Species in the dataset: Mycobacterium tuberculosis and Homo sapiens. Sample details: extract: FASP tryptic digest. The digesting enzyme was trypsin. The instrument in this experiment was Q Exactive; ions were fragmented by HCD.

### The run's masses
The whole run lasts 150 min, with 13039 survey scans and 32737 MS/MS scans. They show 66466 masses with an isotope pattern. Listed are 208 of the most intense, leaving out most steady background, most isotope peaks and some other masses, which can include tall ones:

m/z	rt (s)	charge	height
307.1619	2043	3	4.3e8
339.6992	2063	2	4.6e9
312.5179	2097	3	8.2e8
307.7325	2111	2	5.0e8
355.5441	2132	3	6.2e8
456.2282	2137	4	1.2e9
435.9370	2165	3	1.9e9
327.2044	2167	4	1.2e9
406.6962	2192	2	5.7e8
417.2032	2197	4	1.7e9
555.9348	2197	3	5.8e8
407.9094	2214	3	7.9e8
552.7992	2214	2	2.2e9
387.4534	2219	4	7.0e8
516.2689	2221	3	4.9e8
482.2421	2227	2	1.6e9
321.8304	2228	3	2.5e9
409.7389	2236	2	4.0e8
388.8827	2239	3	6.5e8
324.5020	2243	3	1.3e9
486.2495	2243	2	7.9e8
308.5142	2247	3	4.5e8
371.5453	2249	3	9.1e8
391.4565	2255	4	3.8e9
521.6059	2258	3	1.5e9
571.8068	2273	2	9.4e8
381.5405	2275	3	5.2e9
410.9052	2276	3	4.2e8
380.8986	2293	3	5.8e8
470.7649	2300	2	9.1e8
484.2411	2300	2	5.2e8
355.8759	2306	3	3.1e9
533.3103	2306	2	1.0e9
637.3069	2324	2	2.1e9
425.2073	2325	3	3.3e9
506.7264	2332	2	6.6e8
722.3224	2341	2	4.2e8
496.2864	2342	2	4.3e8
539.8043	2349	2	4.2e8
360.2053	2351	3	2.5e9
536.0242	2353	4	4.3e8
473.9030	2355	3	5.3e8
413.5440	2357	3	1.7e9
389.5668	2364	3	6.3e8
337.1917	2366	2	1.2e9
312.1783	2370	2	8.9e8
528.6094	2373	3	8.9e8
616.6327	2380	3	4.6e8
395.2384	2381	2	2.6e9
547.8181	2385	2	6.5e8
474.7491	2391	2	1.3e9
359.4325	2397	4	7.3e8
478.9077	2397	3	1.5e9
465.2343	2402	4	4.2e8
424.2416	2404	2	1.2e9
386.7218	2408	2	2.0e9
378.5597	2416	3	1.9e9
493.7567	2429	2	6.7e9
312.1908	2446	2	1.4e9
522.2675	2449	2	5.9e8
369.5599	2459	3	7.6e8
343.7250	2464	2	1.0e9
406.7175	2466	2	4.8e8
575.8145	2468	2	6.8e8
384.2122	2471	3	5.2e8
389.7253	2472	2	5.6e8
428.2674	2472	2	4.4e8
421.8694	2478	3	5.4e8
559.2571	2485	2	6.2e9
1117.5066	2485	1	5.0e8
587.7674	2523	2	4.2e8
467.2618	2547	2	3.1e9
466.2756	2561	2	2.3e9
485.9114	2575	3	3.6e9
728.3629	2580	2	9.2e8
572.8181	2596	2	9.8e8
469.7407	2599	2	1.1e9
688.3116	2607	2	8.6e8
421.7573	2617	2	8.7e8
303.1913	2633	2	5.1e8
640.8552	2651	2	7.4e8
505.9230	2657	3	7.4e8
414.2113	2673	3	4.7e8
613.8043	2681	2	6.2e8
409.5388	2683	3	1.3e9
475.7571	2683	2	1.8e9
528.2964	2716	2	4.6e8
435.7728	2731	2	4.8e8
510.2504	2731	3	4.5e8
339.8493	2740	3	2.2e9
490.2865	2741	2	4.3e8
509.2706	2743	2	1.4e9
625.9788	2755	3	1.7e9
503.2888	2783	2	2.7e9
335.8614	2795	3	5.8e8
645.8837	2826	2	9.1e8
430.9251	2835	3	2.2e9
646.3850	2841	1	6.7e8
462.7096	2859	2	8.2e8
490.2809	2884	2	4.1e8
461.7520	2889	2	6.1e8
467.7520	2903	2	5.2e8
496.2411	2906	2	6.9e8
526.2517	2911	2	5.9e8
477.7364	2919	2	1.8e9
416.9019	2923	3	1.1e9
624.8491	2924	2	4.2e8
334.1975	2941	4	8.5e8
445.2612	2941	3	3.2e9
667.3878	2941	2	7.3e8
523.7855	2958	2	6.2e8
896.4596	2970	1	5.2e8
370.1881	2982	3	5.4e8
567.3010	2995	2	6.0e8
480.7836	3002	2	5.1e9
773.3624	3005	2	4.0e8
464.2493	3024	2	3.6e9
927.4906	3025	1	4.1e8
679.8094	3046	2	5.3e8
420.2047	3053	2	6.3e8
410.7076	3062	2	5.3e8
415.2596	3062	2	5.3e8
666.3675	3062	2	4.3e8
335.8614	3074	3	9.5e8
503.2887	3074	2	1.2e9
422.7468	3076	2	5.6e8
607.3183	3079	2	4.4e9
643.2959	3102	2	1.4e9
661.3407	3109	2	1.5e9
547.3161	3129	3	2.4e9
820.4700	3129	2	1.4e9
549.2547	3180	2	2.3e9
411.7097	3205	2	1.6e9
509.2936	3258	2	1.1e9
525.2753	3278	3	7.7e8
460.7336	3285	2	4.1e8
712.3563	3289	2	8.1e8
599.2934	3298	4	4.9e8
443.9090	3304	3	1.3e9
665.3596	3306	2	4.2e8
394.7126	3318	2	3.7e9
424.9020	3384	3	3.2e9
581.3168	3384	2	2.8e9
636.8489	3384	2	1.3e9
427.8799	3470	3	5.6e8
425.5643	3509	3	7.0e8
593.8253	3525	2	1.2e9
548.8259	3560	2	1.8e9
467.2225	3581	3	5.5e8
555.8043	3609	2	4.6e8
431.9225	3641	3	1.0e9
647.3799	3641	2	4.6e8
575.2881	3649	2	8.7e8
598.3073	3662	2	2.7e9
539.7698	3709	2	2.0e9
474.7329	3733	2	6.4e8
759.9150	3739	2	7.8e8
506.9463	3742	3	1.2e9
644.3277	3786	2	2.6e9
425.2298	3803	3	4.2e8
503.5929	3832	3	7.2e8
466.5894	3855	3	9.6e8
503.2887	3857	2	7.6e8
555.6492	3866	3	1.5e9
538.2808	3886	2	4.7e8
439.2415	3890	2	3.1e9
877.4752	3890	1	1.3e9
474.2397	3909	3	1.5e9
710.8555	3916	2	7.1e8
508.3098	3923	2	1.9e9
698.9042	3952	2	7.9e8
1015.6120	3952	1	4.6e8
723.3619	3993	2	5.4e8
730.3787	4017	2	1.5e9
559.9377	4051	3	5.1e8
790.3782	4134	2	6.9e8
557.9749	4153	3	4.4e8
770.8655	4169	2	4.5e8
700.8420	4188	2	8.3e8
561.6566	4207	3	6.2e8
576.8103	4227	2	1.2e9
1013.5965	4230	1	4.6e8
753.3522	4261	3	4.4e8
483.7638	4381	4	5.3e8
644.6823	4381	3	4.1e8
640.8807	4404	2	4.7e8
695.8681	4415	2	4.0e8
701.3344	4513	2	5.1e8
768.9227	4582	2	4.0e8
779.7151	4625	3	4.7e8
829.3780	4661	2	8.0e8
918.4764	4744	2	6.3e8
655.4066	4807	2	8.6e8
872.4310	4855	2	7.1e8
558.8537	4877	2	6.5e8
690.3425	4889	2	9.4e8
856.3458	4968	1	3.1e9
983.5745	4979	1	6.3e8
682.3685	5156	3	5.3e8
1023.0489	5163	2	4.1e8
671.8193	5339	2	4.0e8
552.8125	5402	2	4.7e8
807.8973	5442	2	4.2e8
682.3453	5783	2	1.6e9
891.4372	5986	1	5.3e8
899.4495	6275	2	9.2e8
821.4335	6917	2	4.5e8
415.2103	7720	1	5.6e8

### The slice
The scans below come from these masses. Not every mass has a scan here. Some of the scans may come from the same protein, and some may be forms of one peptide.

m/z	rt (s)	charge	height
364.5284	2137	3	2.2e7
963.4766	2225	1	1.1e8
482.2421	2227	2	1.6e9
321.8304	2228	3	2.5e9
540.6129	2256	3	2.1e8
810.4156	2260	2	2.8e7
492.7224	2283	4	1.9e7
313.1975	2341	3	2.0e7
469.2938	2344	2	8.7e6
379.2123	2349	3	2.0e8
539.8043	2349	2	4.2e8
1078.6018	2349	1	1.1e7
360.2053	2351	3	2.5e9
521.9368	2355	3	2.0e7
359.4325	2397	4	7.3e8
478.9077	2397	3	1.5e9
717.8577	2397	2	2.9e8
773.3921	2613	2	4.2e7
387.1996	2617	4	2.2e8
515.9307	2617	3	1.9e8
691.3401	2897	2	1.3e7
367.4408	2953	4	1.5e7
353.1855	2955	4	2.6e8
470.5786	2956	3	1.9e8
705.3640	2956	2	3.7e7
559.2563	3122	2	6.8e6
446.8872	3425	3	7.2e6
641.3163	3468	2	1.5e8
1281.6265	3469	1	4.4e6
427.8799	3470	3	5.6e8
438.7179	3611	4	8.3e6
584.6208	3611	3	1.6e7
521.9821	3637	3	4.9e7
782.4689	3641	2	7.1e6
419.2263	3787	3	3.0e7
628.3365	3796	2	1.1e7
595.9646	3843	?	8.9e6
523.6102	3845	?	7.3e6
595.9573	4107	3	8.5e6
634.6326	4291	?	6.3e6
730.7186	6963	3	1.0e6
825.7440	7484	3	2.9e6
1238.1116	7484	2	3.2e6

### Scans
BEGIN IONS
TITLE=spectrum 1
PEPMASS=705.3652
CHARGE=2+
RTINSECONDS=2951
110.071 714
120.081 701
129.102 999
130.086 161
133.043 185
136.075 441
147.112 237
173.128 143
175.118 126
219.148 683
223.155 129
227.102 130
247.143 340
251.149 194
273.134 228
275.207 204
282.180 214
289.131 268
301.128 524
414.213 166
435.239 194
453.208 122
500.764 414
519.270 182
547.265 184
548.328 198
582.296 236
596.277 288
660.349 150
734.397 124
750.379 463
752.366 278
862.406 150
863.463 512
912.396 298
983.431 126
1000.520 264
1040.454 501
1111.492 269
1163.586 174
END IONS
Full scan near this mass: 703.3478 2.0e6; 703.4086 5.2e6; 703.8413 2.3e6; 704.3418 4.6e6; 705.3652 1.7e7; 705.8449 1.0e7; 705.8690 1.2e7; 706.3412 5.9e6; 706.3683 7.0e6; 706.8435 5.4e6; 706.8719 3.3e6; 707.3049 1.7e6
Proposed peptides:
  FVYHLSDLC[+57.0215]KK: 0.99
Protein: Immunoglobulin J chain (JCHAIN, P01591)
Peaks accounted for:
  110.071 imm H
  120.081 imm F
  129.102 y1-H2O
  130.086 y1-NH3
  133.043 imm C(cam)
  136.075 imm Y
  147.112 y1
  219.148 a2
  223.155 internal-HL-CO
  247.143 b2
  251.149 internal-HL
  273.134 internal-YH-CO
  275.207 y2
  289.131 internal-C[+57.0215]K
  301.128 internal-YH
  414.213 internal-YHL
  435.239 y3
  453.208 internal-HLSD
  500.764 y8 2+
  519.270 a4
  547.265 b4
  582.296 y9 2+
  660.349 b5
  750.379 y6
  862.406 b7
  863.463 y7
  1000.520 y8
  1163.586 y9
Probable second peptide in the scan: VSLAGAC[+57.0215]GVGGYGSR, 2+, precursor 705.84. Ions: y1 175.118, y6 596.277, y8 752.366, y9 912.396, y10 983.431, y11 1040.454, y12 1111.492

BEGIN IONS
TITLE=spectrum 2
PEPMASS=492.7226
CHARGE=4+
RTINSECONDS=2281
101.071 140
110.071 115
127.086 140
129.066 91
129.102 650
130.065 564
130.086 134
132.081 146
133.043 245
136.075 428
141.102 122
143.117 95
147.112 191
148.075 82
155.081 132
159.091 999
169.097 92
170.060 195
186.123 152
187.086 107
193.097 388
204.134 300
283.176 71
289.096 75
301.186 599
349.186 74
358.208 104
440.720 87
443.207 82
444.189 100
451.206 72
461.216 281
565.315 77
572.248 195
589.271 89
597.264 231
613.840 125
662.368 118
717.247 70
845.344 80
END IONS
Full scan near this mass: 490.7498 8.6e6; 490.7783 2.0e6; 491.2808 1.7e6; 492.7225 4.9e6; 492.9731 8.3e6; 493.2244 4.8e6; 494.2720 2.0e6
Proposed peptides:
  [+57.0215]-YKKPEC[+57.0215]QSDWQC[+57.0215]PGK: 0.65
  YK[+57.0215]KPEC[+57.0215]QSDWQC[+57.0215]PGK: 0.05
Positional isomers that this scan does not fully resolve.
Protein: Antileukoproteinase (SLPI, P03973), if the peptide is right
Peaks accounted for (first sequence):
  101.071 imm Q
  127.086 internal-PG-CO
  129.102 y1-H2O
  130.086 y1-NH3
  133.043 imm C(cam)
  136.075 imm Y
  147.112 y1
  155.081 internal-PG
  159.091 imm W
  186.123 y2-H2O
  193.097 a1
  204.134 y2
  283.176 y3-H2O
  289.096 internal-C[+57.0215]Q
  301.186 y3
  349.186 b2
  443.207 y4-H2O
  444.189 y4-NH3
  461.216 y4
  572.248 y5-NH3
  589.271 y5
  597.264 b9 2+
  717.247 internal-PEC[+57.0215]QSD

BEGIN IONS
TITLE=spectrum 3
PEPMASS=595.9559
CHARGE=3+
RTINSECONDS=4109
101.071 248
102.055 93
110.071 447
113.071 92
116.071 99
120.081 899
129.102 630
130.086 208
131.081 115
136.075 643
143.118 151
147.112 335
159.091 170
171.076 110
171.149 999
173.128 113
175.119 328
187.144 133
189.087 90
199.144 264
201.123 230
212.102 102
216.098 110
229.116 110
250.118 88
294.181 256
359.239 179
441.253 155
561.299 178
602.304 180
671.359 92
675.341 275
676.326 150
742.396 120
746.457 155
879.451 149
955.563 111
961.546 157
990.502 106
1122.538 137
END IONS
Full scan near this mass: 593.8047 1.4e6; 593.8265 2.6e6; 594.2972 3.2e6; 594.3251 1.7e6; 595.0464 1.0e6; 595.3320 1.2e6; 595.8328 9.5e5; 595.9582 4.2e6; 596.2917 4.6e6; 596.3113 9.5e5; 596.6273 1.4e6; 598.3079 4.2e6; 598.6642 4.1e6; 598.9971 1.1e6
Proposed peptides:
  VVSTNYN[+0.9840]QHAMVFFK: 0.90
  VVSTNYNQ[+0.9840]HAMVFFK: 0.05
Positional isomers that this scan does not fully resolve.
Protein: Neutrophil gelatinase-associated lipocalin (LCN2, P80188)
Peaks accounted for (first sequence):
  101.071 imm Q
  110.071 imm H
  120.081 imm F
  129.102 y1-H2O
  130.086 y1-NH3
  136.075 imm Y
  147.112 y1
  171.076 internal-ST-H2O
  171.149 a2
  189.087 internal-ST
  199.144 b2
  216.098 internal-TN
  294.181 y2
  441.253 y3
  671.359 y5
  742.396 y6
  879.451 y7
  1122.538 y9

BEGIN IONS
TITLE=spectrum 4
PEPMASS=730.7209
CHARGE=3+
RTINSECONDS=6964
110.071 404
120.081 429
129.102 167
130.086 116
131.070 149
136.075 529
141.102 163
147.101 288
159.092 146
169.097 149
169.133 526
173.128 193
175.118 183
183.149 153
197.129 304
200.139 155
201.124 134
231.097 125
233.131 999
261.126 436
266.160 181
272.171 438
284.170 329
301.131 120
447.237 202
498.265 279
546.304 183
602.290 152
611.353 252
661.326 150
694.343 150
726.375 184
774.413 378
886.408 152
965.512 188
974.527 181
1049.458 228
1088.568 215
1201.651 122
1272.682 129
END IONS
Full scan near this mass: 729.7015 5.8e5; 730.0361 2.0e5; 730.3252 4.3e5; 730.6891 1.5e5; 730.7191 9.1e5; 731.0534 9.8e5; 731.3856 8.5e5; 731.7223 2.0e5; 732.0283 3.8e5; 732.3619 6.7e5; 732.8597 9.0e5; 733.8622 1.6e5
Proposed peptides:
  M[+15.9949]LTE[+57.0215]LEKALNSIIDVYHK: 0.30
  M[+15.9949]LTELE[+57.0215]KALNSIIDVYHK: 0.25
  M[+15.9949]LTELEK[+57.0215]ALNSIIDVYHK: 0.20
Positional isomers that this scan does not fully resolve.
Protein: Protein S100-A8 (S100A8, P05109), if the peptide is right
Peaks accounted for (first sequence):
  110.071 imm H
  129.102 y1-H2O
  130.086 y1-NH3
  136.075 imm Y
  173.128 internal-SI-CO
  197.129 b2-CH4SO
  200.139 internal-KA
  201.124 internal-SI
  233.131 a2
  261.126 b2
  266.160 y2-H2O
  284.170 y2
  301.131 internal-YH
  447.237 y3
  546.304 y4
  661.326 b5
  774.413 y6
  965.512 y16 2+
  974.527 y8
  1088.568 y9
  1201.651 y10
  1272.682 y11

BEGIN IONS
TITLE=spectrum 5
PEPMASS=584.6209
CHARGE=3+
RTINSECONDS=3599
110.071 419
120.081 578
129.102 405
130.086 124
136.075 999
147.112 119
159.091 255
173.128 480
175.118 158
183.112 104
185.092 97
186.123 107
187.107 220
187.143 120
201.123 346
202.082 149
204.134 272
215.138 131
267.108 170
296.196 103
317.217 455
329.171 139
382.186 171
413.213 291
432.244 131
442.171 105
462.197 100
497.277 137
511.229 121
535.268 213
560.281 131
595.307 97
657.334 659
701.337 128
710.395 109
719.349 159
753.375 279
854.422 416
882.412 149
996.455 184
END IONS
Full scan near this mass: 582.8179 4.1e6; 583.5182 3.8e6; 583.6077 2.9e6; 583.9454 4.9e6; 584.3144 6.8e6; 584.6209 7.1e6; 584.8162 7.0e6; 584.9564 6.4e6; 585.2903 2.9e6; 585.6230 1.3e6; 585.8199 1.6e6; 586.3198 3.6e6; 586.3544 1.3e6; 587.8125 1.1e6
Proposed peptides:
  KGYWPSYNVPFHEK: 0.99
Protein: Phospholipase B-like 1 (PLBD1, Q6P4A8)
Peaks accounted for:
  110.071 imm H
  120.081 imm F
  129.102 y1-H2O
  130.086 y1-NH3
  136.075 imm Y
  147.112 y1
  159.091 imm W
  185.092 internal-PS
  186.123 b2
  267.108 internal-HE
  329.171 y5 2+
  382.186 internal-PFH
  413.213 y3
  462.197 internal-PSYN
  511.229 internal-PFHE
  535.268 b4
  560.281 y4
  657.334 y5
  701.337 b6-H2O
  719.349 b6
  854.422 a7
  882.412 b7
  996.455 b8

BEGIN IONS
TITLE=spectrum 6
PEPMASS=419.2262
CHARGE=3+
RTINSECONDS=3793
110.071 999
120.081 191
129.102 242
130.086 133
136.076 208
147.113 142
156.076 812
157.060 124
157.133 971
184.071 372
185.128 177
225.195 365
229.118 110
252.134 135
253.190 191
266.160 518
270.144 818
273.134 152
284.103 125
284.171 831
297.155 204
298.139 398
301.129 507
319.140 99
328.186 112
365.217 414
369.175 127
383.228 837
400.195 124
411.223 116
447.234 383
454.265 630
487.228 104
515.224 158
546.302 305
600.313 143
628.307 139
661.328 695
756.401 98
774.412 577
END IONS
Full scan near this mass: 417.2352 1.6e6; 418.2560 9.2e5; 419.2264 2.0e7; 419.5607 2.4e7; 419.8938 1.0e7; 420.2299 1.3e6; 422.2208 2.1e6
Proposed peptides:
  ALN[-17.0265]SIIDVYHK: 0.70
Protein: Protein S100-A8 (S100A8, P05109), if the peptide is right
Peaks accounted for:
  110.071 imm H
  129.102 y1-H2O
  130.086 y1-NH3
  136.076 imm Y
  147.113 y1
  157.133 a2
  185.128 b2
  229.118 internal-ID
  266.160 y2-H2O
  273.134 internal-YH-CO
  284.171 y2
  298.139 internal-LN[-17.0265]S
  301.129 internal-YH
  328.186 internal-IDV
  369.175 b4
  400.195 internal-VYH
  411.223 internal-LN[-17.0265]SI
  447.234 y3
  515.224 internal-DVYH
  546.302 y4
  661.328 y5
  756.401 y6-H2O
  774.412 y6

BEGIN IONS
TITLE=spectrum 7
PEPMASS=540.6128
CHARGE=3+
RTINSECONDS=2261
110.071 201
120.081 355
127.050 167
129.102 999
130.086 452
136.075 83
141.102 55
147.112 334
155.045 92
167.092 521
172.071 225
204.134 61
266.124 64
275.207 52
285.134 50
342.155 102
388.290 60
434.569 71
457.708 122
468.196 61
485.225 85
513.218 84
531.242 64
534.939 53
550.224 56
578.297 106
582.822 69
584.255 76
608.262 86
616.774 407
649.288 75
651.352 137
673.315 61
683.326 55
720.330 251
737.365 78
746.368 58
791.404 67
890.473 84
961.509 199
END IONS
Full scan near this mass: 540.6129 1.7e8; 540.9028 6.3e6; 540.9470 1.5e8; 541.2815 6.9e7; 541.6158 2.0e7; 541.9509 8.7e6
Proposed peptides:
  GNFH[+57.0215]AVYRDDLKK: 0.70
Protein: Protein S100-A8 (S100A8, P05109), if the peptide is right
Peaks accounted for:
  110.071 imm H
  120.081 imm F
  129.102 y1-H2O
  130.086 y1-NH3
  136.075 imm Y
  147.112 y1
  155.045 b2-NH3
  172.071 b2
  266.124 internal-H[+57.0215]A
  275.207 y2
  342.155 internal-FH[+57.0215]
  388.290 y3
  434.569 y10 3+
  485.225 a4
  513.218 b4
  534.939 precursor-NH3 3+
  550.224 internal-YRDD
  584.255 b5
  608.262 b10-NH3 2+
  616.774 b10 2+
  651.352 y10 2+
  673.315 b11 2+
  683.326 b6
  737.365 b12 2+

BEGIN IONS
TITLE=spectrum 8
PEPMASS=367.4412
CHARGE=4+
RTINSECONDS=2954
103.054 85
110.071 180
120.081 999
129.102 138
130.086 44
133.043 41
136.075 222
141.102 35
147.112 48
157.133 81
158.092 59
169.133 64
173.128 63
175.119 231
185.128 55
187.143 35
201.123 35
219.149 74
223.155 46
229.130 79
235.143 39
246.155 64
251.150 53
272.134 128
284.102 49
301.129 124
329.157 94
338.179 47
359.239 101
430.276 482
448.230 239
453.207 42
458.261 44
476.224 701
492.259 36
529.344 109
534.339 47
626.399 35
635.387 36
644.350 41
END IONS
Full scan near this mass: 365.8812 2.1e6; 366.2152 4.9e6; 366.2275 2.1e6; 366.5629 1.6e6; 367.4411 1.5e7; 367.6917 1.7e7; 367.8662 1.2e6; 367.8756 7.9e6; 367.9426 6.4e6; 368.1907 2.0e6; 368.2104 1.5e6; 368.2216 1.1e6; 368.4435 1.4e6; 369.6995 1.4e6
Proposed peptides: no reliable match

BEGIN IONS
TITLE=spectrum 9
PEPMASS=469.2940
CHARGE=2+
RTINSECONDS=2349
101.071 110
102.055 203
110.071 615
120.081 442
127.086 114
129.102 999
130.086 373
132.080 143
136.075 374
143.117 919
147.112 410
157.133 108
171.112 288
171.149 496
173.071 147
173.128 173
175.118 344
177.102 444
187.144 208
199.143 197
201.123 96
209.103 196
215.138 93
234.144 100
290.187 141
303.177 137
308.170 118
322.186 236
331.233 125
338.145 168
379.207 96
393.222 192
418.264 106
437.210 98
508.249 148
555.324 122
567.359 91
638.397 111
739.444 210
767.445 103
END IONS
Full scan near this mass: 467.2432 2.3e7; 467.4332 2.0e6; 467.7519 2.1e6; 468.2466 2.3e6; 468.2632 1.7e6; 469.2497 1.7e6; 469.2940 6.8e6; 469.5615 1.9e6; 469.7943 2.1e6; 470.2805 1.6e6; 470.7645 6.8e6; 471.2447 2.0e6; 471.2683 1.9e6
Proposed peptides:
  VVALHALSK: 0.99
Protein: Alpha-2-macroglobulin (A2M, P01023)
Peaks accounted for:
  110.071 imm H
  129.102 y1-H2O
  130.086 y1-NH3
  147.112 y1
  171.149 a2
  199.143 b2
  201.123 y4-NH3 2+
  234.144 y2
  322.186 internal-ALH
  393.222 internal-ALHA
  418.264 y4
  555.324 y5
  739.444 y7

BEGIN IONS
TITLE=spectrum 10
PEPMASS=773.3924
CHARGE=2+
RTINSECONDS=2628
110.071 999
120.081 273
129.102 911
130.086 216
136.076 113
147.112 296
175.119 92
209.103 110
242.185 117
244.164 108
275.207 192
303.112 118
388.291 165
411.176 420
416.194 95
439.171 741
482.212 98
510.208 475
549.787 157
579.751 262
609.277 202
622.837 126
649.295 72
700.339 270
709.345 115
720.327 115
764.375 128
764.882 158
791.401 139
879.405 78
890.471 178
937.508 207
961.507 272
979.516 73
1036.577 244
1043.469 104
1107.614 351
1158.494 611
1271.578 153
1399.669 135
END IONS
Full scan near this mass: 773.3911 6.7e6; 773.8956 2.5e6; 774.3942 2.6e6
Proposed peptides:
  GN[-17.0265]FHAVYRDDLKK: 0.70
Protein: Protein S100-A8 (S100A8, P05109), if the peptide is right
Peaks accounted for:
  110.071 imm H
  120.081 imm F
  129.102 y1-H2O
  130.086 y1-NH3
  136.076 imm Y
  147.112 y1
  209.103 internal-HA
  242.185 internal-LK
  275.207 y2
  388.291 y3
  411.176 a4
  439.171 b4
  482.212 a5
  510.208 b5
  579.751 b10 2+
  609.277 b6
  622.837 y10 2+
  700.339 b12 2+
  764.882 precursor-NH3 2+
  937.508 y7
  1036.577 y8
  1043.469 b9
  1107.614 y9
  1158.494 b10
  1271.578 b11
  1399.669 b12

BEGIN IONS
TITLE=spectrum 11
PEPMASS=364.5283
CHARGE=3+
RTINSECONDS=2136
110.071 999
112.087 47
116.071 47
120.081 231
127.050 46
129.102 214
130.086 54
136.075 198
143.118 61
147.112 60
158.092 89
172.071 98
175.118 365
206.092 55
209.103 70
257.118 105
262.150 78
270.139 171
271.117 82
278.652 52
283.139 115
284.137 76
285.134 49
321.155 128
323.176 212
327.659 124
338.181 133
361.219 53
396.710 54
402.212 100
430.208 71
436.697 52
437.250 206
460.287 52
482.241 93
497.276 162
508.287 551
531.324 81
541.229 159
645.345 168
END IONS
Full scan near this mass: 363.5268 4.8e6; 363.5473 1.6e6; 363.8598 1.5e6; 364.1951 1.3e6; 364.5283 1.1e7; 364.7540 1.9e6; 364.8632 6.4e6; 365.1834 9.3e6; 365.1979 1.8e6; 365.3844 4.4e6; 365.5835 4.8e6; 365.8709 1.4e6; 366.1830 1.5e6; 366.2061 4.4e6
Proposed peptides:
  KGNFHAVYR: 0.99
Protein: Protein S100-A8 (S100A8, P05109)
Peaks accounted for:
  110.071 imm H
  112.087 imm R-NH3
  120.081 imm F
  136.075 imm Y
  158.092 y1-NH3
  172.071 internal-GN
  175.118 y1
  209.103 internal-HA
  283.139 b3-NH3
  284.137 b5-NH3 2+
  285.134 internal-FH
  321.155 y2-NH3
  323.176 y5 2+
  338.181 y2
  396.710 y6 2+
  430.208 b4-NH3
  437.250 y3
  482.241 y8 2+
  508.287 y4
  645.345 y5

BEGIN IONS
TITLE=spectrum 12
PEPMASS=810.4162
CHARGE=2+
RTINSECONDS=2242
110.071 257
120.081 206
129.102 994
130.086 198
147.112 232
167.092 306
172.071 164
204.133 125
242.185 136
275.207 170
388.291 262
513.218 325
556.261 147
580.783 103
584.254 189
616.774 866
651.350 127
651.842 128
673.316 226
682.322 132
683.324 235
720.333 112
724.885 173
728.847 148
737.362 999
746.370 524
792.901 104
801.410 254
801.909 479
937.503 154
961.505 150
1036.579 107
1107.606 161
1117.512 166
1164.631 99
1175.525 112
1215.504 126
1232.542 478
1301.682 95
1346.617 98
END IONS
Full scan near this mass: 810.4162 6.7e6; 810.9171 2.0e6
Proposed peptides:
  GNFH[+57.0215]AVYRDDLKK: 0.90
Protein: Protein S100-A8 (S100A8, P05109)
Peaks accounted for:
  110.071 imm H
  120.081 imm F
  129.102 y1-H2O
  130.086 y1-NH3
  147.112 y1
  172.071 b2
  242.185 internal-LK
  275.207 y2
  388.291 y3
  513.218 b4
  556.261 a5
  584.254 b5
  616.774 b10 2+
  651.350 y10 2+
  673.316 b11 2+
  683.324 b6
  724.885 y11 2+
  728.847 b12-NH3 2+
  737.362 b12 2+
  801.410 precursor-H2O 2+
  801.909 precursor-NH3 2+
  937.503 y7
  1036.579 y8
  1107.606 y9
  1117.512 b9
  1215.504 b10-NH3
  1232.542 b10
  1301.682 y10

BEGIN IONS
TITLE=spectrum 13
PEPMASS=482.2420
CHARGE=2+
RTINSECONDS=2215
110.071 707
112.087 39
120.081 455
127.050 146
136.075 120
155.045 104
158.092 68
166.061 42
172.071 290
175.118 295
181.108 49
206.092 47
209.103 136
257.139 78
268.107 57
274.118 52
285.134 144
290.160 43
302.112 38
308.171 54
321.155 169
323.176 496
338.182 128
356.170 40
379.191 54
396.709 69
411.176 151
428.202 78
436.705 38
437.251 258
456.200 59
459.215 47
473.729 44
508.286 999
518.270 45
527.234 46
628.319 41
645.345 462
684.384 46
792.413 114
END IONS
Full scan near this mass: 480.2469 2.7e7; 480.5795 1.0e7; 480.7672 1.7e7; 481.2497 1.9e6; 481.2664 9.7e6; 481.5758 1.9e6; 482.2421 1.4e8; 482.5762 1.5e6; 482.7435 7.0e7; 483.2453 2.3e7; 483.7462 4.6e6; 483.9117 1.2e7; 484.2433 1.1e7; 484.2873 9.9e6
Relative to scan 11, this peptide measures about 128.09 Da lighter. The peaks in common include that scan's y1, y2, y3, y4, y5, y5 2+ and y6 2+.
Proposed peptides:
  GNFHAVYR: 0.99
Protein: Protein S100-A8 (S100A8, P05109)
Peaks accounted for:
  110.071 imm H
  112.087 imm R-NH3
  120.081 imm F
  136.075 imm Y
  155.045 b2-NH3
  158.092 y1-NH3
  172.071 b2
  175.118 y1
  181.108 internal-HA-CO
  209.103 internal-HA
  257.139 internal-FH-CO
  285.134 internal-FH
  302.112 b3-NH3
  308.171 internal-HAV
  321.155 y2-NH3
  323.176 y5 2+
  338.182 y2
  356.170 internal-FHA
  396.709 y6 2+
  428.202 a4
  437.251 y3
  456.200 b4
  473.729 precursor-NH3 2+
  508.286 y4
  527.234 b5
  628.319 y5-NH3
  645.345 y5
  792.413 y6

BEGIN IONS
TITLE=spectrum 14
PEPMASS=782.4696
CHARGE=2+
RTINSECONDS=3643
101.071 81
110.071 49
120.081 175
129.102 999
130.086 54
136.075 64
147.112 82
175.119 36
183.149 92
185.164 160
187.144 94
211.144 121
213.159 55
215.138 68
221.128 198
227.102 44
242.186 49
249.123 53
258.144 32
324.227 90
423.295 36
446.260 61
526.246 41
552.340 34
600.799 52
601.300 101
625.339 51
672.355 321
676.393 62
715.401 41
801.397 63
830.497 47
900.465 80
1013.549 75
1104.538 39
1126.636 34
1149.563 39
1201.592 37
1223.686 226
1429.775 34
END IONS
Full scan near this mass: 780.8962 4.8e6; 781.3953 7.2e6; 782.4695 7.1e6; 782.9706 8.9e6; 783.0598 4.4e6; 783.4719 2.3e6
Proposed peptides:
  VIKPLLVEPEGLEK: 0.99
Protein: Alpha-2-macroglobulin (A2M, P01023)
Peaks accounted for:
  129.102 y1-H2O
  130.086 y1-NH3
  147.112 y1
  185.164 a2
  213.159 b2
  258.144 y2-H2O
  324.227 b3-NH3
  423.295 internal-PLLV
  446.260 y4
  526.246 internal-PEGLE
  552.340 internal-PLLVE
  672.355 y6
  676.393 y12 2+
  801.397 y7
  900.465 y8
  1013.549 y9
  1126.636 y10
  1223.686 y11

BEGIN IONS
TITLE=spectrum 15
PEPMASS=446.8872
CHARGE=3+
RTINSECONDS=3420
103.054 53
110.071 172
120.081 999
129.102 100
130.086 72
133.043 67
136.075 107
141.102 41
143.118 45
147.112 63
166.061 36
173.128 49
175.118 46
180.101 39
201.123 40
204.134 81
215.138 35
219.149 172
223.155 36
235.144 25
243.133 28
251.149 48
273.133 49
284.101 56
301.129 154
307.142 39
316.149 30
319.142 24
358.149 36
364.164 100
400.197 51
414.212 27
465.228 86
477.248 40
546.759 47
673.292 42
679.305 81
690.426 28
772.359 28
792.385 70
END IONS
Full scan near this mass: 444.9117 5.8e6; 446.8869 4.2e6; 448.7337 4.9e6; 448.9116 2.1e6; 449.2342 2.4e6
Proposed peptides:
  FVYHLSD[+57.0215]LC[+57.0215]K: 0.45
Protein: Immunoglobulin J chain (JCHAIN, P01591), if the peptide is right
Peaks accounted for:
  110.071 imm H
  120.081 imm F
  129.102 y1-H2O
  130.086 y1-NH3
  133.043 imm C(cam)
  136.075 imm Y
  147.112 y1
  173.128 internal-LS-CO
  201.123 internal-LS
  219.149 a2
  223.155 internal-HL-CO
  251.149 internal-HL
  273.133 internal-YH-CO
  301.129 internal-YH
  307.142 y2
  400.197 internal-VYH
  414.212 internal-YHL
  465.228 y7 2+
  546.759 y8 2+
  679.305 y5
  792.385 y6

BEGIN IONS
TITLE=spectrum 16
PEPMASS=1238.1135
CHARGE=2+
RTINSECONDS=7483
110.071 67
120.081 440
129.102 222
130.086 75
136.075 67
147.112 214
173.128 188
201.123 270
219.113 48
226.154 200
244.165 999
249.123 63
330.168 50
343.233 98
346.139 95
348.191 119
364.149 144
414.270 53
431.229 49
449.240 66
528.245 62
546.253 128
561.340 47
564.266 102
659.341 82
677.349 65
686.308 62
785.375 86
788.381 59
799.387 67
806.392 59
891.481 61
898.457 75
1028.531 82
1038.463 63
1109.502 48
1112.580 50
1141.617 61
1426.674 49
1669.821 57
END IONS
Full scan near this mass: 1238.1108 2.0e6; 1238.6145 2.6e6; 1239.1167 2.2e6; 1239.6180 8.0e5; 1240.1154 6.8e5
Proposed peptides:
  SLFTDLEAENDVLHC[+57.0215]VAFAVPK: 0.99
Protein: Alpha-2-macroglobulin (A2M, P01023)
Peaks accounted for:
  110.071 imm H
  120.081 imm F
  129.102 y1-H2O
  130.086 y1-NH3
  147.112 y1
  173.128 a2
  201.123 b2
  219.113 internal-AF
  226.154 y2-H2O
  244.165 y2
  249.123 internal-FT
  330.168 internal-TDL
  343.233 y3
  346.139 internal-FTD-H2O
  348.191 b3
  364.149 internal-FTD
  414.270 y4
  431.229 b4-H2O
  449.240 b4
  546.253 b5-H2O
  561.340 y5
  564.266 b5
  659.341 b6-H2O
  677.349 b6
  788.381 b7-H2O
  806.392 b7
  891.481 y8
  1028.531 y9
  1141.617 y10
  1669.821 y15

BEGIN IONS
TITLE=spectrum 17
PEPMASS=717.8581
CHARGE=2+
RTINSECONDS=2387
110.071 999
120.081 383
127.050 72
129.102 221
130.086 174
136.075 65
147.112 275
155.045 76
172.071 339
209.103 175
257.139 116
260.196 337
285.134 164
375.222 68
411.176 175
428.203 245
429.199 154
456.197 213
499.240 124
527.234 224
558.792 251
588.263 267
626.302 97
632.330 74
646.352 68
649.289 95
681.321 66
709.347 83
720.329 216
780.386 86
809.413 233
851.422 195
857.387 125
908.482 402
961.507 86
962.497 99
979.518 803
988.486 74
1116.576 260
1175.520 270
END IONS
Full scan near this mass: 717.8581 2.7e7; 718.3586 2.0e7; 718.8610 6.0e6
Compared with scan 12, the neutral mass is about 185.12 Da lighter. The peaks in common include scan 12's b2 and y1. Moved by the same mass, divided by the ion's charge: scan 12's y10 to 1116.576 (y9 here), y10 2+ to 558.792 (y9 2+ here), y11 2+ to 632.330 (y10 2+ here).
Proposed peptides:
  GNFHAVYRDDLK: 0.99
Protein: Protein S100-A8 (S100A8, P05109)
Peaks accounted for:
  110.071 imm H
  120.081 imm F
  129.102 y1-H2O
  130.086 y1-NH3
  136.075 imm Y
  147.112 y1
  155.045 b2-NH3
  172.071 b2
  209.103 internal-HA
  257.139 internal-FH-CO
  260.196 y2
  285.134 internal-FH
  375.222 y3
  428.203 a4
  456.197 b4
  499.240 a5
  527.234 b5
  558.792 y9 2+
  588.263 b10 2+
  626.302 b6
  632.330 y10 2+
  646.352 y5
  709.347 precursor-NH3 2+
  809.413 y6
  908.482 y7
  961.507 y8-H2O
  962.497 y8-NH3
  979.518 y8
  1116.576 y9
  1175.520 b10

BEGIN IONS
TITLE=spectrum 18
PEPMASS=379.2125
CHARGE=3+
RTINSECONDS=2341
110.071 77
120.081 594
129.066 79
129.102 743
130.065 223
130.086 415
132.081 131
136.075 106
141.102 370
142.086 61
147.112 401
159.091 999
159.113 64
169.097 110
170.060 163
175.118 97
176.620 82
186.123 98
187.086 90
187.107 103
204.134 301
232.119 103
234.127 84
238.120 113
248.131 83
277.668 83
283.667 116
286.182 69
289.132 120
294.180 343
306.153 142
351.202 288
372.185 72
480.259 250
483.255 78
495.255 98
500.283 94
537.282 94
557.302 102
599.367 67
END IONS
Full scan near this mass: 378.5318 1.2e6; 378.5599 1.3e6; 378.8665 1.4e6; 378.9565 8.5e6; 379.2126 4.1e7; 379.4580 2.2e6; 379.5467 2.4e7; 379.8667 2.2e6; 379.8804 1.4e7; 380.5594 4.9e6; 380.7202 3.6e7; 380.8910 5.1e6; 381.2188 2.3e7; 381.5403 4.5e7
Proposed peptides:
  K[+57.0215]KGADVWFK: 0.45
  [+57.0215]-KKGADVWFK: 0.25
Positional isomers that this scan does not fully resolve.
Protein: Protein S100-A8 (S100A8, P05109), if the peptide is right
Peaks accounted for (first sequence):
  120.081 imm F
  129.066 internal-GA
  129.102 y1-H2O
  130.086 y1-NH3
  147.112 y1
  159.091 imm W
  186.123 b3 2+
  232.119 y3-NH3 2+
  294.180 y2
  372.185 internal-KGAD
  480.259 y3
  557.302 b5

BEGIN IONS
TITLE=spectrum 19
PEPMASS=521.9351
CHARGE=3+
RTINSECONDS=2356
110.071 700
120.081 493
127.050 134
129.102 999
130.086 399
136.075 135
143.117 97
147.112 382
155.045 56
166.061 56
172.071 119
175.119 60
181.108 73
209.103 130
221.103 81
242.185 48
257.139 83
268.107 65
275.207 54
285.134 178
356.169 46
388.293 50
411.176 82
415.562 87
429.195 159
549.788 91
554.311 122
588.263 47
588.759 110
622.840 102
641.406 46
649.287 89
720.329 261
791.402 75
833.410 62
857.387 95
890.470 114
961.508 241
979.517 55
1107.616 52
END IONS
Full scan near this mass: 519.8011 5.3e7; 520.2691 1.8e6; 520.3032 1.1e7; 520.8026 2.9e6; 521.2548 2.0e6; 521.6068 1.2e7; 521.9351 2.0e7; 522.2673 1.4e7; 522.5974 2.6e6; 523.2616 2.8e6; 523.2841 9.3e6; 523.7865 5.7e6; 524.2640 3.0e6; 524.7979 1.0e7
Proposed peptides:
  GN[+0.9840]FHAVYRDDLKK: 0.45
  GNFHAVYRDDLKK at M+1: 0.25
The 1 Da shift has two readings: isotope or deamidation.
Protein: Protein S100-A8 (S100A8, P05109), if the peptide is right
Peaks accounted for (first sequence):
  110.071 imm H
  120.081 imm F
  129.102 y1-H2O
  130.086 y1-NH3
  136.075 imm Y
  147.112 y1
  155.045 b2-H2O
  181.108 internal-HA-CO
  209.103 internal-HA
  242.185 internal-LK
  257.139 internal-FH-CO
  275.207 y2
  285.134 internal-FH
  356.169 internal-FHA
  388.293 y3
  415.562 y10 3+
  554.311 y9 2+
  588.759 b10 2+
  622.840 y10 2+
  1107.616 y9

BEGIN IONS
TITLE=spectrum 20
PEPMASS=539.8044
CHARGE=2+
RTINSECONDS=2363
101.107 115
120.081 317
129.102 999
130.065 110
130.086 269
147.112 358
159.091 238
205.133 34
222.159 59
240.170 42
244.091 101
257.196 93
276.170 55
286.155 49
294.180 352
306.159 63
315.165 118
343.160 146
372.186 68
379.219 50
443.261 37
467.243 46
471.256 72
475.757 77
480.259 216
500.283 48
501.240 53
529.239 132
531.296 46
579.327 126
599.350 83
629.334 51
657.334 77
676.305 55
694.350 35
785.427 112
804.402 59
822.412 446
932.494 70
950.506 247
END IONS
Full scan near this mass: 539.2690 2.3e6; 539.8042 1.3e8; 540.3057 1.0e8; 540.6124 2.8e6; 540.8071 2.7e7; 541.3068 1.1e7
Proposed peptides:
  KKGADVWFK: 0.99
Protein: Protein S100-A8 (S100A8, P05109)
Peaks accounted for:
  101.107 a1
  120.081 imm F
  129.102 y1-H2O
  130.086 y1-NH3
  147.112 y1
  159.091 imm W
  240.170 b2-NH3
  244.091 internal-GAD
  257.196 b2
  276.170 y2-H2O
  286.155 internal-VW
  294.180 y2
  343.160 internal-GADV
  372.186 internal-KGAD
  467.243 y8-NH3 2+
  475.757 y8 2+
  480.259 y3
  500.283 b5
  531.296 precursor-NH3 2+
  579.327 y4
  599.350 b6
  694.350 y5
  785.427 b7
  804.402 y7-H2O
  822.412 y7
  932.494 b8
  950.506 y8

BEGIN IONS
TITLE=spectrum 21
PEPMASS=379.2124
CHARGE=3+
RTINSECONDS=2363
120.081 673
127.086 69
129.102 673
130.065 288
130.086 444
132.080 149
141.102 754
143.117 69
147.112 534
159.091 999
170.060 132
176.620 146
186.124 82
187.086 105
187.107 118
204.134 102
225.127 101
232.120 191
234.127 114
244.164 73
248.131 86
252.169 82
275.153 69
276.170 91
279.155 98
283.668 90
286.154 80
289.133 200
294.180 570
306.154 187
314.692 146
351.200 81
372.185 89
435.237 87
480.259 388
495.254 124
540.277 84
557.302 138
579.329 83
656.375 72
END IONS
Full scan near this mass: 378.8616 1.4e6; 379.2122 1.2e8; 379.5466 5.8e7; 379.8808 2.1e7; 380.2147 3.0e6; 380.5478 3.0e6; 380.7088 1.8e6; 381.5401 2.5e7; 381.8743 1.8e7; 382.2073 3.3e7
Proposed peptides:
  [+57.0215]-KKGADVWFK: 0.35
  K[+57.0215]KGADVWFK: 0.30
  KK[+57.0215]GADVWFK: 0.05
Positional isomers that this scan does not fully resolve.
Protein: Protein S100-A8 (S100A8, P05109), if the peptide is right
Peaks accounted for (first sequence):
  120.081 imm F
  129.102 y1-H2O
  130.086 y1-NH3
  147.112 y1
  159.091 imm W
  186.124 b1
  232.120 y3-NH3 2+
  276.170 y2-H2O
  279.155 b5 2+
  286.154 internal-VW
  294.180 y2
  372.185 internal-KGAD
  480.259 y3
  540.277 b5-NH3
  557.302 b5
  579.329 y4
  656.375 b6

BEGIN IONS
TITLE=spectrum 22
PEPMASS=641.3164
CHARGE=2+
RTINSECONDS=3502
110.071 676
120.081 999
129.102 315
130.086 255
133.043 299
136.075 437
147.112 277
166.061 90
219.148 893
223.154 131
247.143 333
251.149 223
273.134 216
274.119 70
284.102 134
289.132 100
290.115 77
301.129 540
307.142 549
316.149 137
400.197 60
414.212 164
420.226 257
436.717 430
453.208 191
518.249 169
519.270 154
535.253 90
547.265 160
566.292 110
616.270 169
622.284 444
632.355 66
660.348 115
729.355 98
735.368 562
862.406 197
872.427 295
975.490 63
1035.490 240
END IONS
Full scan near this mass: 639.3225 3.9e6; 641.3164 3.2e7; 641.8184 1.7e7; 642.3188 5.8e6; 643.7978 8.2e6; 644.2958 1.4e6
Compared with scan 1, this peptide measures about 128.10 Da lighter. Shared peaks include scan 1's b2, b4, b5, b7 and y1. Moved by the same mass, divided by the ion's charge: that scan's y3 to 307.142 (y2 here), y6 to 622.284 (y5 here), y7 to 735.368 (y6 here), y8 to 872.427 (y7 here), y8 2+ to 436.717 (y7 2+ here).
Proposed peptides:
  FVYHLSDLC[+57.0215]K: 0.99
Protein: Immunoglobulin J chain (JCHAIN, P01591)
Peaks accounted for:
  110.071 imm H
  120.081 imm F
  129.102 y1-H2O
  130.086 y1-NH3
  133.043 imm C(cam)
  136.075 imm Y
  147.112 y1
  219.148 a2
  223.154 internal-HL-CO
  247.143 b2
  251.149 internal-HL
  273.134 internal-YH-CO
  274.119 internal-LC[+57.0215]
  289.132 y2-H2O
  290.115 y2-NH3
  301.129 internal-YH
  307.142 y2
  316.149 internal-LSD
  400.197 internal-VYH
  414.212 internal-YHL
  420.226 y3
  436.717 y7 2+
  453.208 internal-HLSD
  518.249 y8 2+
  519.270 a4
  535.253 y4
  547.265 b4
  622.284 y5
  632.355 a5
  660.348 b5
  735.368 y6
  862.406 b7
  872.427 y7
  975.490 b8
  1035.490 y8

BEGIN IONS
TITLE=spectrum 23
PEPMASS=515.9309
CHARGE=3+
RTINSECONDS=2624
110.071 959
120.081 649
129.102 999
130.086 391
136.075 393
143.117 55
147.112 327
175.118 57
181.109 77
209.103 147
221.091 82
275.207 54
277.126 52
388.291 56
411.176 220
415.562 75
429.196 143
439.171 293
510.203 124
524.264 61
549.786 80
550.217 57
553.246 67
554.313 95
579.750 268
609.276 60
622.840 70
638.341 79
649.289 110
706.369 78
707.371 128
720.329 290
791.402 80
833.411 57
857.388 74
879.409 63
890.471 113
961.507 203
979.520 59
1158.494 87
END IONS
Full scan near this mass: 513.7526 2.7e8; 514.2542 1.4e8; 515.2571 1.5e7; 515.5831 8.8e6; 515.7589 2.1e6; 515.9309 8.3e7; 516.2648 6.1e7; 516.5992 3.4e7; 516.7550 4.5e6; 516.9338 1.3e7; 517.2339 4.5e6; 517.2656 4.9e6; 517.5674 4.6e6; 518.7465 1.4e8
Relative to scan 12, the neutral mass is about 74.05 Da lighter. Recurring here: scan 12's y1, y2 and y3. Moved by the same mass, divided by the ion's charge: scan 12's b4 to 439.171, b5 to 510.203, b6 to 609.276, b10 to 1158.494, b10 2+ to 579.750.
Proposed peptides:
  GN[-17.0265]FHAVYRDDLKK: 0.70
Protein: Protein S100-A8 (S100A8, P05109), if the peptide is right
Peaks accounted for:
  110.071 imm H
  120.081 imm F
  129.102 y1-H2O
  130.086 y1-NH3
  136.075 imm Y
  147.112 y1
  181.109 internal-HA-CO
  209.103 internal-HA
  275.207 y2
  388.291 y3
  411.176 a4
  415.562 y10 3+
  439.171 b4
  510.203 b5
  554.313 y9 2+
  579.750 b10 2+
  609.276 b6
  622.840 y10 2+
  1158.494 b10

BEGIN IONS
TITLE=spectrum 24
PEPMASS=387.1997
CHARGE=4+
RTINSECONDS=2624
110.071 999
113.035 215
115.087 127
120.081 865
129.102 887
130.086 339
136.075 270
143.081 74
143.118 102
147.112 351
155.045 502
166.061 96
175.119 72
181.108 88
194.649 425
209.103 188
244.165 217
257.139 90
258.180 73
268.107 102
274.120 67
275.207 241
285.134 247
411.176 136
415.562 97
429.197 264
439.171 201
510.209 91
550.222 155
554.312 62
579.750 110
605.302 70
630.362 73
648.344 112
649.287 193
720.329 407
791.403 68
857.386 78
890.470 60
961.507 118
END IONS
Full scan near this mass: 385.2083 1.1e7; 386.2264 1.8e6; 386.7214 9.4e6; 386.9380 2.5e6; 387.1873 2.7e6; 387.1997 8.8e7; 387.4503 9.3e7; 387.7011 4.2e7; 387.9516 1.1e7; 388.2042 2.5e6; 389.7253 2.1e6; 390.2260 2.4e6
Compared with scan 12, this peptide measures about 74.05 Da lighter. Shared peaks include that scan's y1 and y2. Shifted by that mass, divided by the ion's charge: that scan's b4 to 439.171, b5 to 510.209, b10 2+ to 579.750.
Proposed peptides:
  GN[-17.0265]FHAVYRDDLKK: 0.70
Protein: Protein S100-A8 (S100A8, P05109), if the peptide is right
Peaks accounted for:
  110.071 imm H
  120.081 imm F
  129.102 y1-H2O
  130.086 y1-NH3
  136.075 imm Y
  147.112 y1
  155.045 b2
  181.108 internal-HA-CO
  194.649 y3 2+
  209.103 internal-HA
  257.139 internal-FH-CO
  258.180 y2-NH3
  274.120 a3
  275.207 y2
  285.134 internal-FH
  411.176 a4
  415.562 y10 3+
  439.171 b4
  510.209 b5
  550.222 internal-YRDD
  554.312 y9 2+
  579.750 b10 2+

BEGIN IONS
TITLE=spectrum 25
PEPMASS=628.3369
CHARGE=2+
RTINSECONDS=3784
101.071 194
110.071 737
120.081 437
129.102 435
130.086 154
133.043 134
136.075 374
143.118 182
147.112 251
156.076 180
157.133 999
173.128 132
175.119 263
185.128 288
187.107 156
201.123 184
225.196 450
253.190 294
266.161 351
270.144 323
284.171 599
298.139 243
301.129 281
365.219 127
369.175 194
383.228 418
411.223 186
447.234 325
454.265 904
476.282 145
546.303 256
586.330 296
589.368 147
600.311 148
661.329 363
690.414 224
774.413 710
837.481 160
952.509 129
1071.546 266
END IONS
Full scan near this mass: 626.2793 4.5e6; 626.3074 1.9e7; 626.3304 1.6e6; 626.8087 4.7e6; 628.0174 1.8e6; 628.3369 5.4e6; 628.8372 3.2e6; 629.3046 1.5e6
Proposed peptides:
  ALN[-17.0265]SIIDVYHK: 0.70
Protein: Protein S100-A8 (S100A8, P05109), if the peptide is right
Peaks accounted for:
  110.071 imm H
  129.102 y1-H2O
  130.086 y1-NH3
  136.075 imm Y
  147.112 y1
  157.133 a2
  173.128 internal-SI-CO
  185.128 b2
  201.123 internal-SI
  266.161 y2-H2O
  284.171 y2
  298.139 internal-LN[-17.0265]S
  301.129 internal-YH
  369.175 b4
  411.223 internal-LN[-17.0265]SI
  447.234 y3
  546.303 y4
  661.329 y5
  774.413 y6
  1071.546 y9

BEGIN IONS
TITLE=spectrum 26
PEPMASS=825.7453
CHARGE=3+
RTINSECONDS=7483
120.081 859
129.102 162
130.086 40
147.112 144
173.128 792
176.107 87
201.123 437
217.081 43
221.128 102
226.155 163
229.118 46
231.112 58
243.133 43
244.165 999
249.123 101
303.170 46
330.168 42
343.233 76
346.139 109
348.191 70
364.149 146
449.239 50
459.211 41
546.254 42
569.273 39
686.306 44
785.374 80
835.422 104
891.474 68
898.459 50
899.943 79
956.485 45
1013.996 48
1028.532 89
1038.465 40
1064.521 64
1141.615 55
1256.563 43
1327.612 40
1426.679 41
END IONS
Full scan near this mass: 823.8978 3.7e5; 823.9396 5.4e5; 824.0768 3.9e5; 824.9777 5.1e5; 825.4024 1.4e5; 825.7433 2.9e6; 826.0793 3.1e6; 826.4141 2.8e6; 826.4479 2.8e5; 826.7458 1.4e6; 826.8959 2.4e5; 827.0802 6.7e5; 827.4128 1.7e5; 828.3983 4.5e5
The same neutral mass as scan 16, in a different charge state and at about the same time. Shared peaks include scan 16's b3, b4, y1, y2, y3, y8, y9 and y10.
Proposed peptides:
  SLFTDLEAENDVLHC[+57.0215]VAFAVPK: 0.99
Protein: Alpha-2-macroglobulin (A2M, P01023)
Peaks accounted for:
  120.081 imm F
  129.102 y1-H2O
  130.086 y1-NH3
  147.112 y1
  173.128 a2
  201.123 b2
  217.081 internal-TD
  221.128 internal-FT-CO
  226.155 y2-H2O
  229.118 internal-DL
  231.112 internal-FT-H2O
  243.133 internal-LE
  244.165 y2
  249.123 internal-FT
  343.233 y3
  346.139 internal-FTD-H2O
  348.191 b3
  364.149 internal-FTD
  449.239 b4
  459.211 internal-TDLE
  546.254 b5-H2O
  835.422 y15 2+
  891.474 y8
  899.943 y16 2+
  956.485 y17 2+
  1013.996 y18 2+
  1028.532 y9
  1064.521 y19 2+
  1141.615 y10

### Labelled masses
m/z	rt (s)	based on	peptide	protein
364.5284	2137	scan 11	KGNFHAVYR	S100A8
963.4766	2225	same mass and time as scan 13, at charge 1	GNFHAVYR	S100A8
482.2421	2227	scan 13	GNFHAVYR	S100A8
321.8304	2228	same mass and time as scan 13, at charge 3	GNFHAVYR	S100A8
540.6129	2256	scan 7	GNFH[+57.0215]AVYRDDLKK (uncertain)	S100A8, if the peptide is right
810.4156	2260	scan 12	GNFH[+57.0215]AVYRDDLKK	S100A8
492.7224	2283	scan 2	[+57.0215]-YKKPEC[+57.0215]QSDWQC[+57.0215]PGK (uncertain)	SLPI, if the peptide is right
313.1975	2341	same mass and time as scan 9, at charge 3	VVALHALSK	A2M
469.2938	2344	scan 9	VVALHALSK	A2M
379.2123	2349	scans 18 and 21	K[+57.0215]KGADVWFK (only a guess)	S100A8, if the peptide is right
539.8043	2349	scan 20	KKGADVWFK	S100A8
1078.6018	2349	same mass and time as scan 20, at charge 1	KKGADVWFK	S100A8
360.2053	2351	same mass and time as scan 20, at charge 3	KKGADVWFK	S100A8
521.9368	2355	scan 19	GN[+0.9840]FHAVYRDDLKK (only a guess)	S100A8, if the peptide is right
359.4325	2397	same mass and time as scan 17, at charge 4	GNFHAVYRDDLK	S100A8
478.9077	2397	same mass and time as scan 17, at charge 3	GNFHAVYRDDLK	S100A8
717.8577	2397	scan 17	GNFHAVYRDDLK	S100A8
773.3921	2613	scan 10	GN[-17.0265]FHAVYRDDLKK (uncertain)	S100A8, if the peptide is right
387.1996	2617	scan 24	GN[-17.0265]FHAVYRDDLKK (uncertain)	S100A8, if the peptide is right
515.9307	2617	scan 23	GN[-17.0265]FHAVYRDDLKK (uncertain)	S100A8, if the peptide is right
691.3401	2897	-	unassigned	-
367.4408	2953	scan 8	unassigned	-
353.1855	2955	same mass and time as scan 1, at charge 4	FVYHLSDLC[+57.0215]KK	JCHAIN
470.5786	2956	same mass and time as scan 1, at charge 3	FVYHLSDLC[+57.0215]KK	JCHAIN
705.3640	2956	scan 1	FVYHLSDLC[+57.0215]KK	JCHAIN
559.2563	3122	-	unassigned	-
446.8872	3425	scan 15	FVYHLSD[+57.0215]LC[+57.0215]K (only a guess)	JCHAIN, if the peptide is right
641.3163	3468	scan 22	FVYHLSDLC[+57.0215]K	JCHAIN
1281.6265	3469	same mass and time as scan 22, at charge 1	FVYHLSDLC[+57.0215]K	JCHAIN
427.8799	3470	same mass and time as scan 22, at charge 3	FVYHLSDLC[+57.0215]K	JCHAIN
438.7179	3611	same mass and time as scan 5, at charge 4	KGYWPSYNVPFHEK	PLBD1
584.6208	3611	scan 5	KGYWPSYNVPFHEK	PLBD1
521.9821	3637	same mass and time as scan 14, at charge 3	VIKPLLVEPEGLEK	A2M
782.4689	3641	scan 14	VIKPLLVEPEGLEK	A2M
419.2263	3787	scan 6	ALN[-17.0265]SIIDVYHK (uncertain)	S100A8, if the peptide is right
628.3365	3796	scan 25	ALN[-17.0265]SIIDVYHK (uncertain)	S100A8, if the peptide is right
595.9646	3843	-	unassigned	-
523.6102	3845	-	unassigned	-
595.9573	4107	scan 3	VVSTNYN[+0.9840]QHAMVFFK (site uncertain)	LCN2
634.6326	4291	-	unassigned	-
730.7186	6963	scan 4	M[+15.9949]LTE[+57.0215]LEKALNSIIDVYHK (only a guess)	S100A8, if the peptide is right
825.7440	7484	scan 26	SLFTDLEAENDVLHC[+57.0215]VAFAVPK	A2M
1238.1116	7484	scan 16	SLFTDLEAENDVLHC[+57.0215]VAFAVPK	A2M

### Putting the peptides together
- Scans 1 and 22: 2 peptides of Immunoglobulin J chain (JCHAIN, P01591). These scans cover residues 83-93 of its 159 residues. Scan 15 may belong here too.
- Scans 9, 14, 16 and 26: 3 peptides of Alpha-2-macroglobulin (A2M, P01023). These scans cover residues 72-93, 899-912 and 1255-1263 of its 1474 residues.
- Scans 11, 12, 13, 17 and 20: 5 peptides of Protein S100-A8 (S100A8, P05109). These scans cover residues 23-36 and 48-56 of its 93 residues. Scans 4, 6, 7, 10, 18, 19, 21, 23, 24 and 25 may belong here too.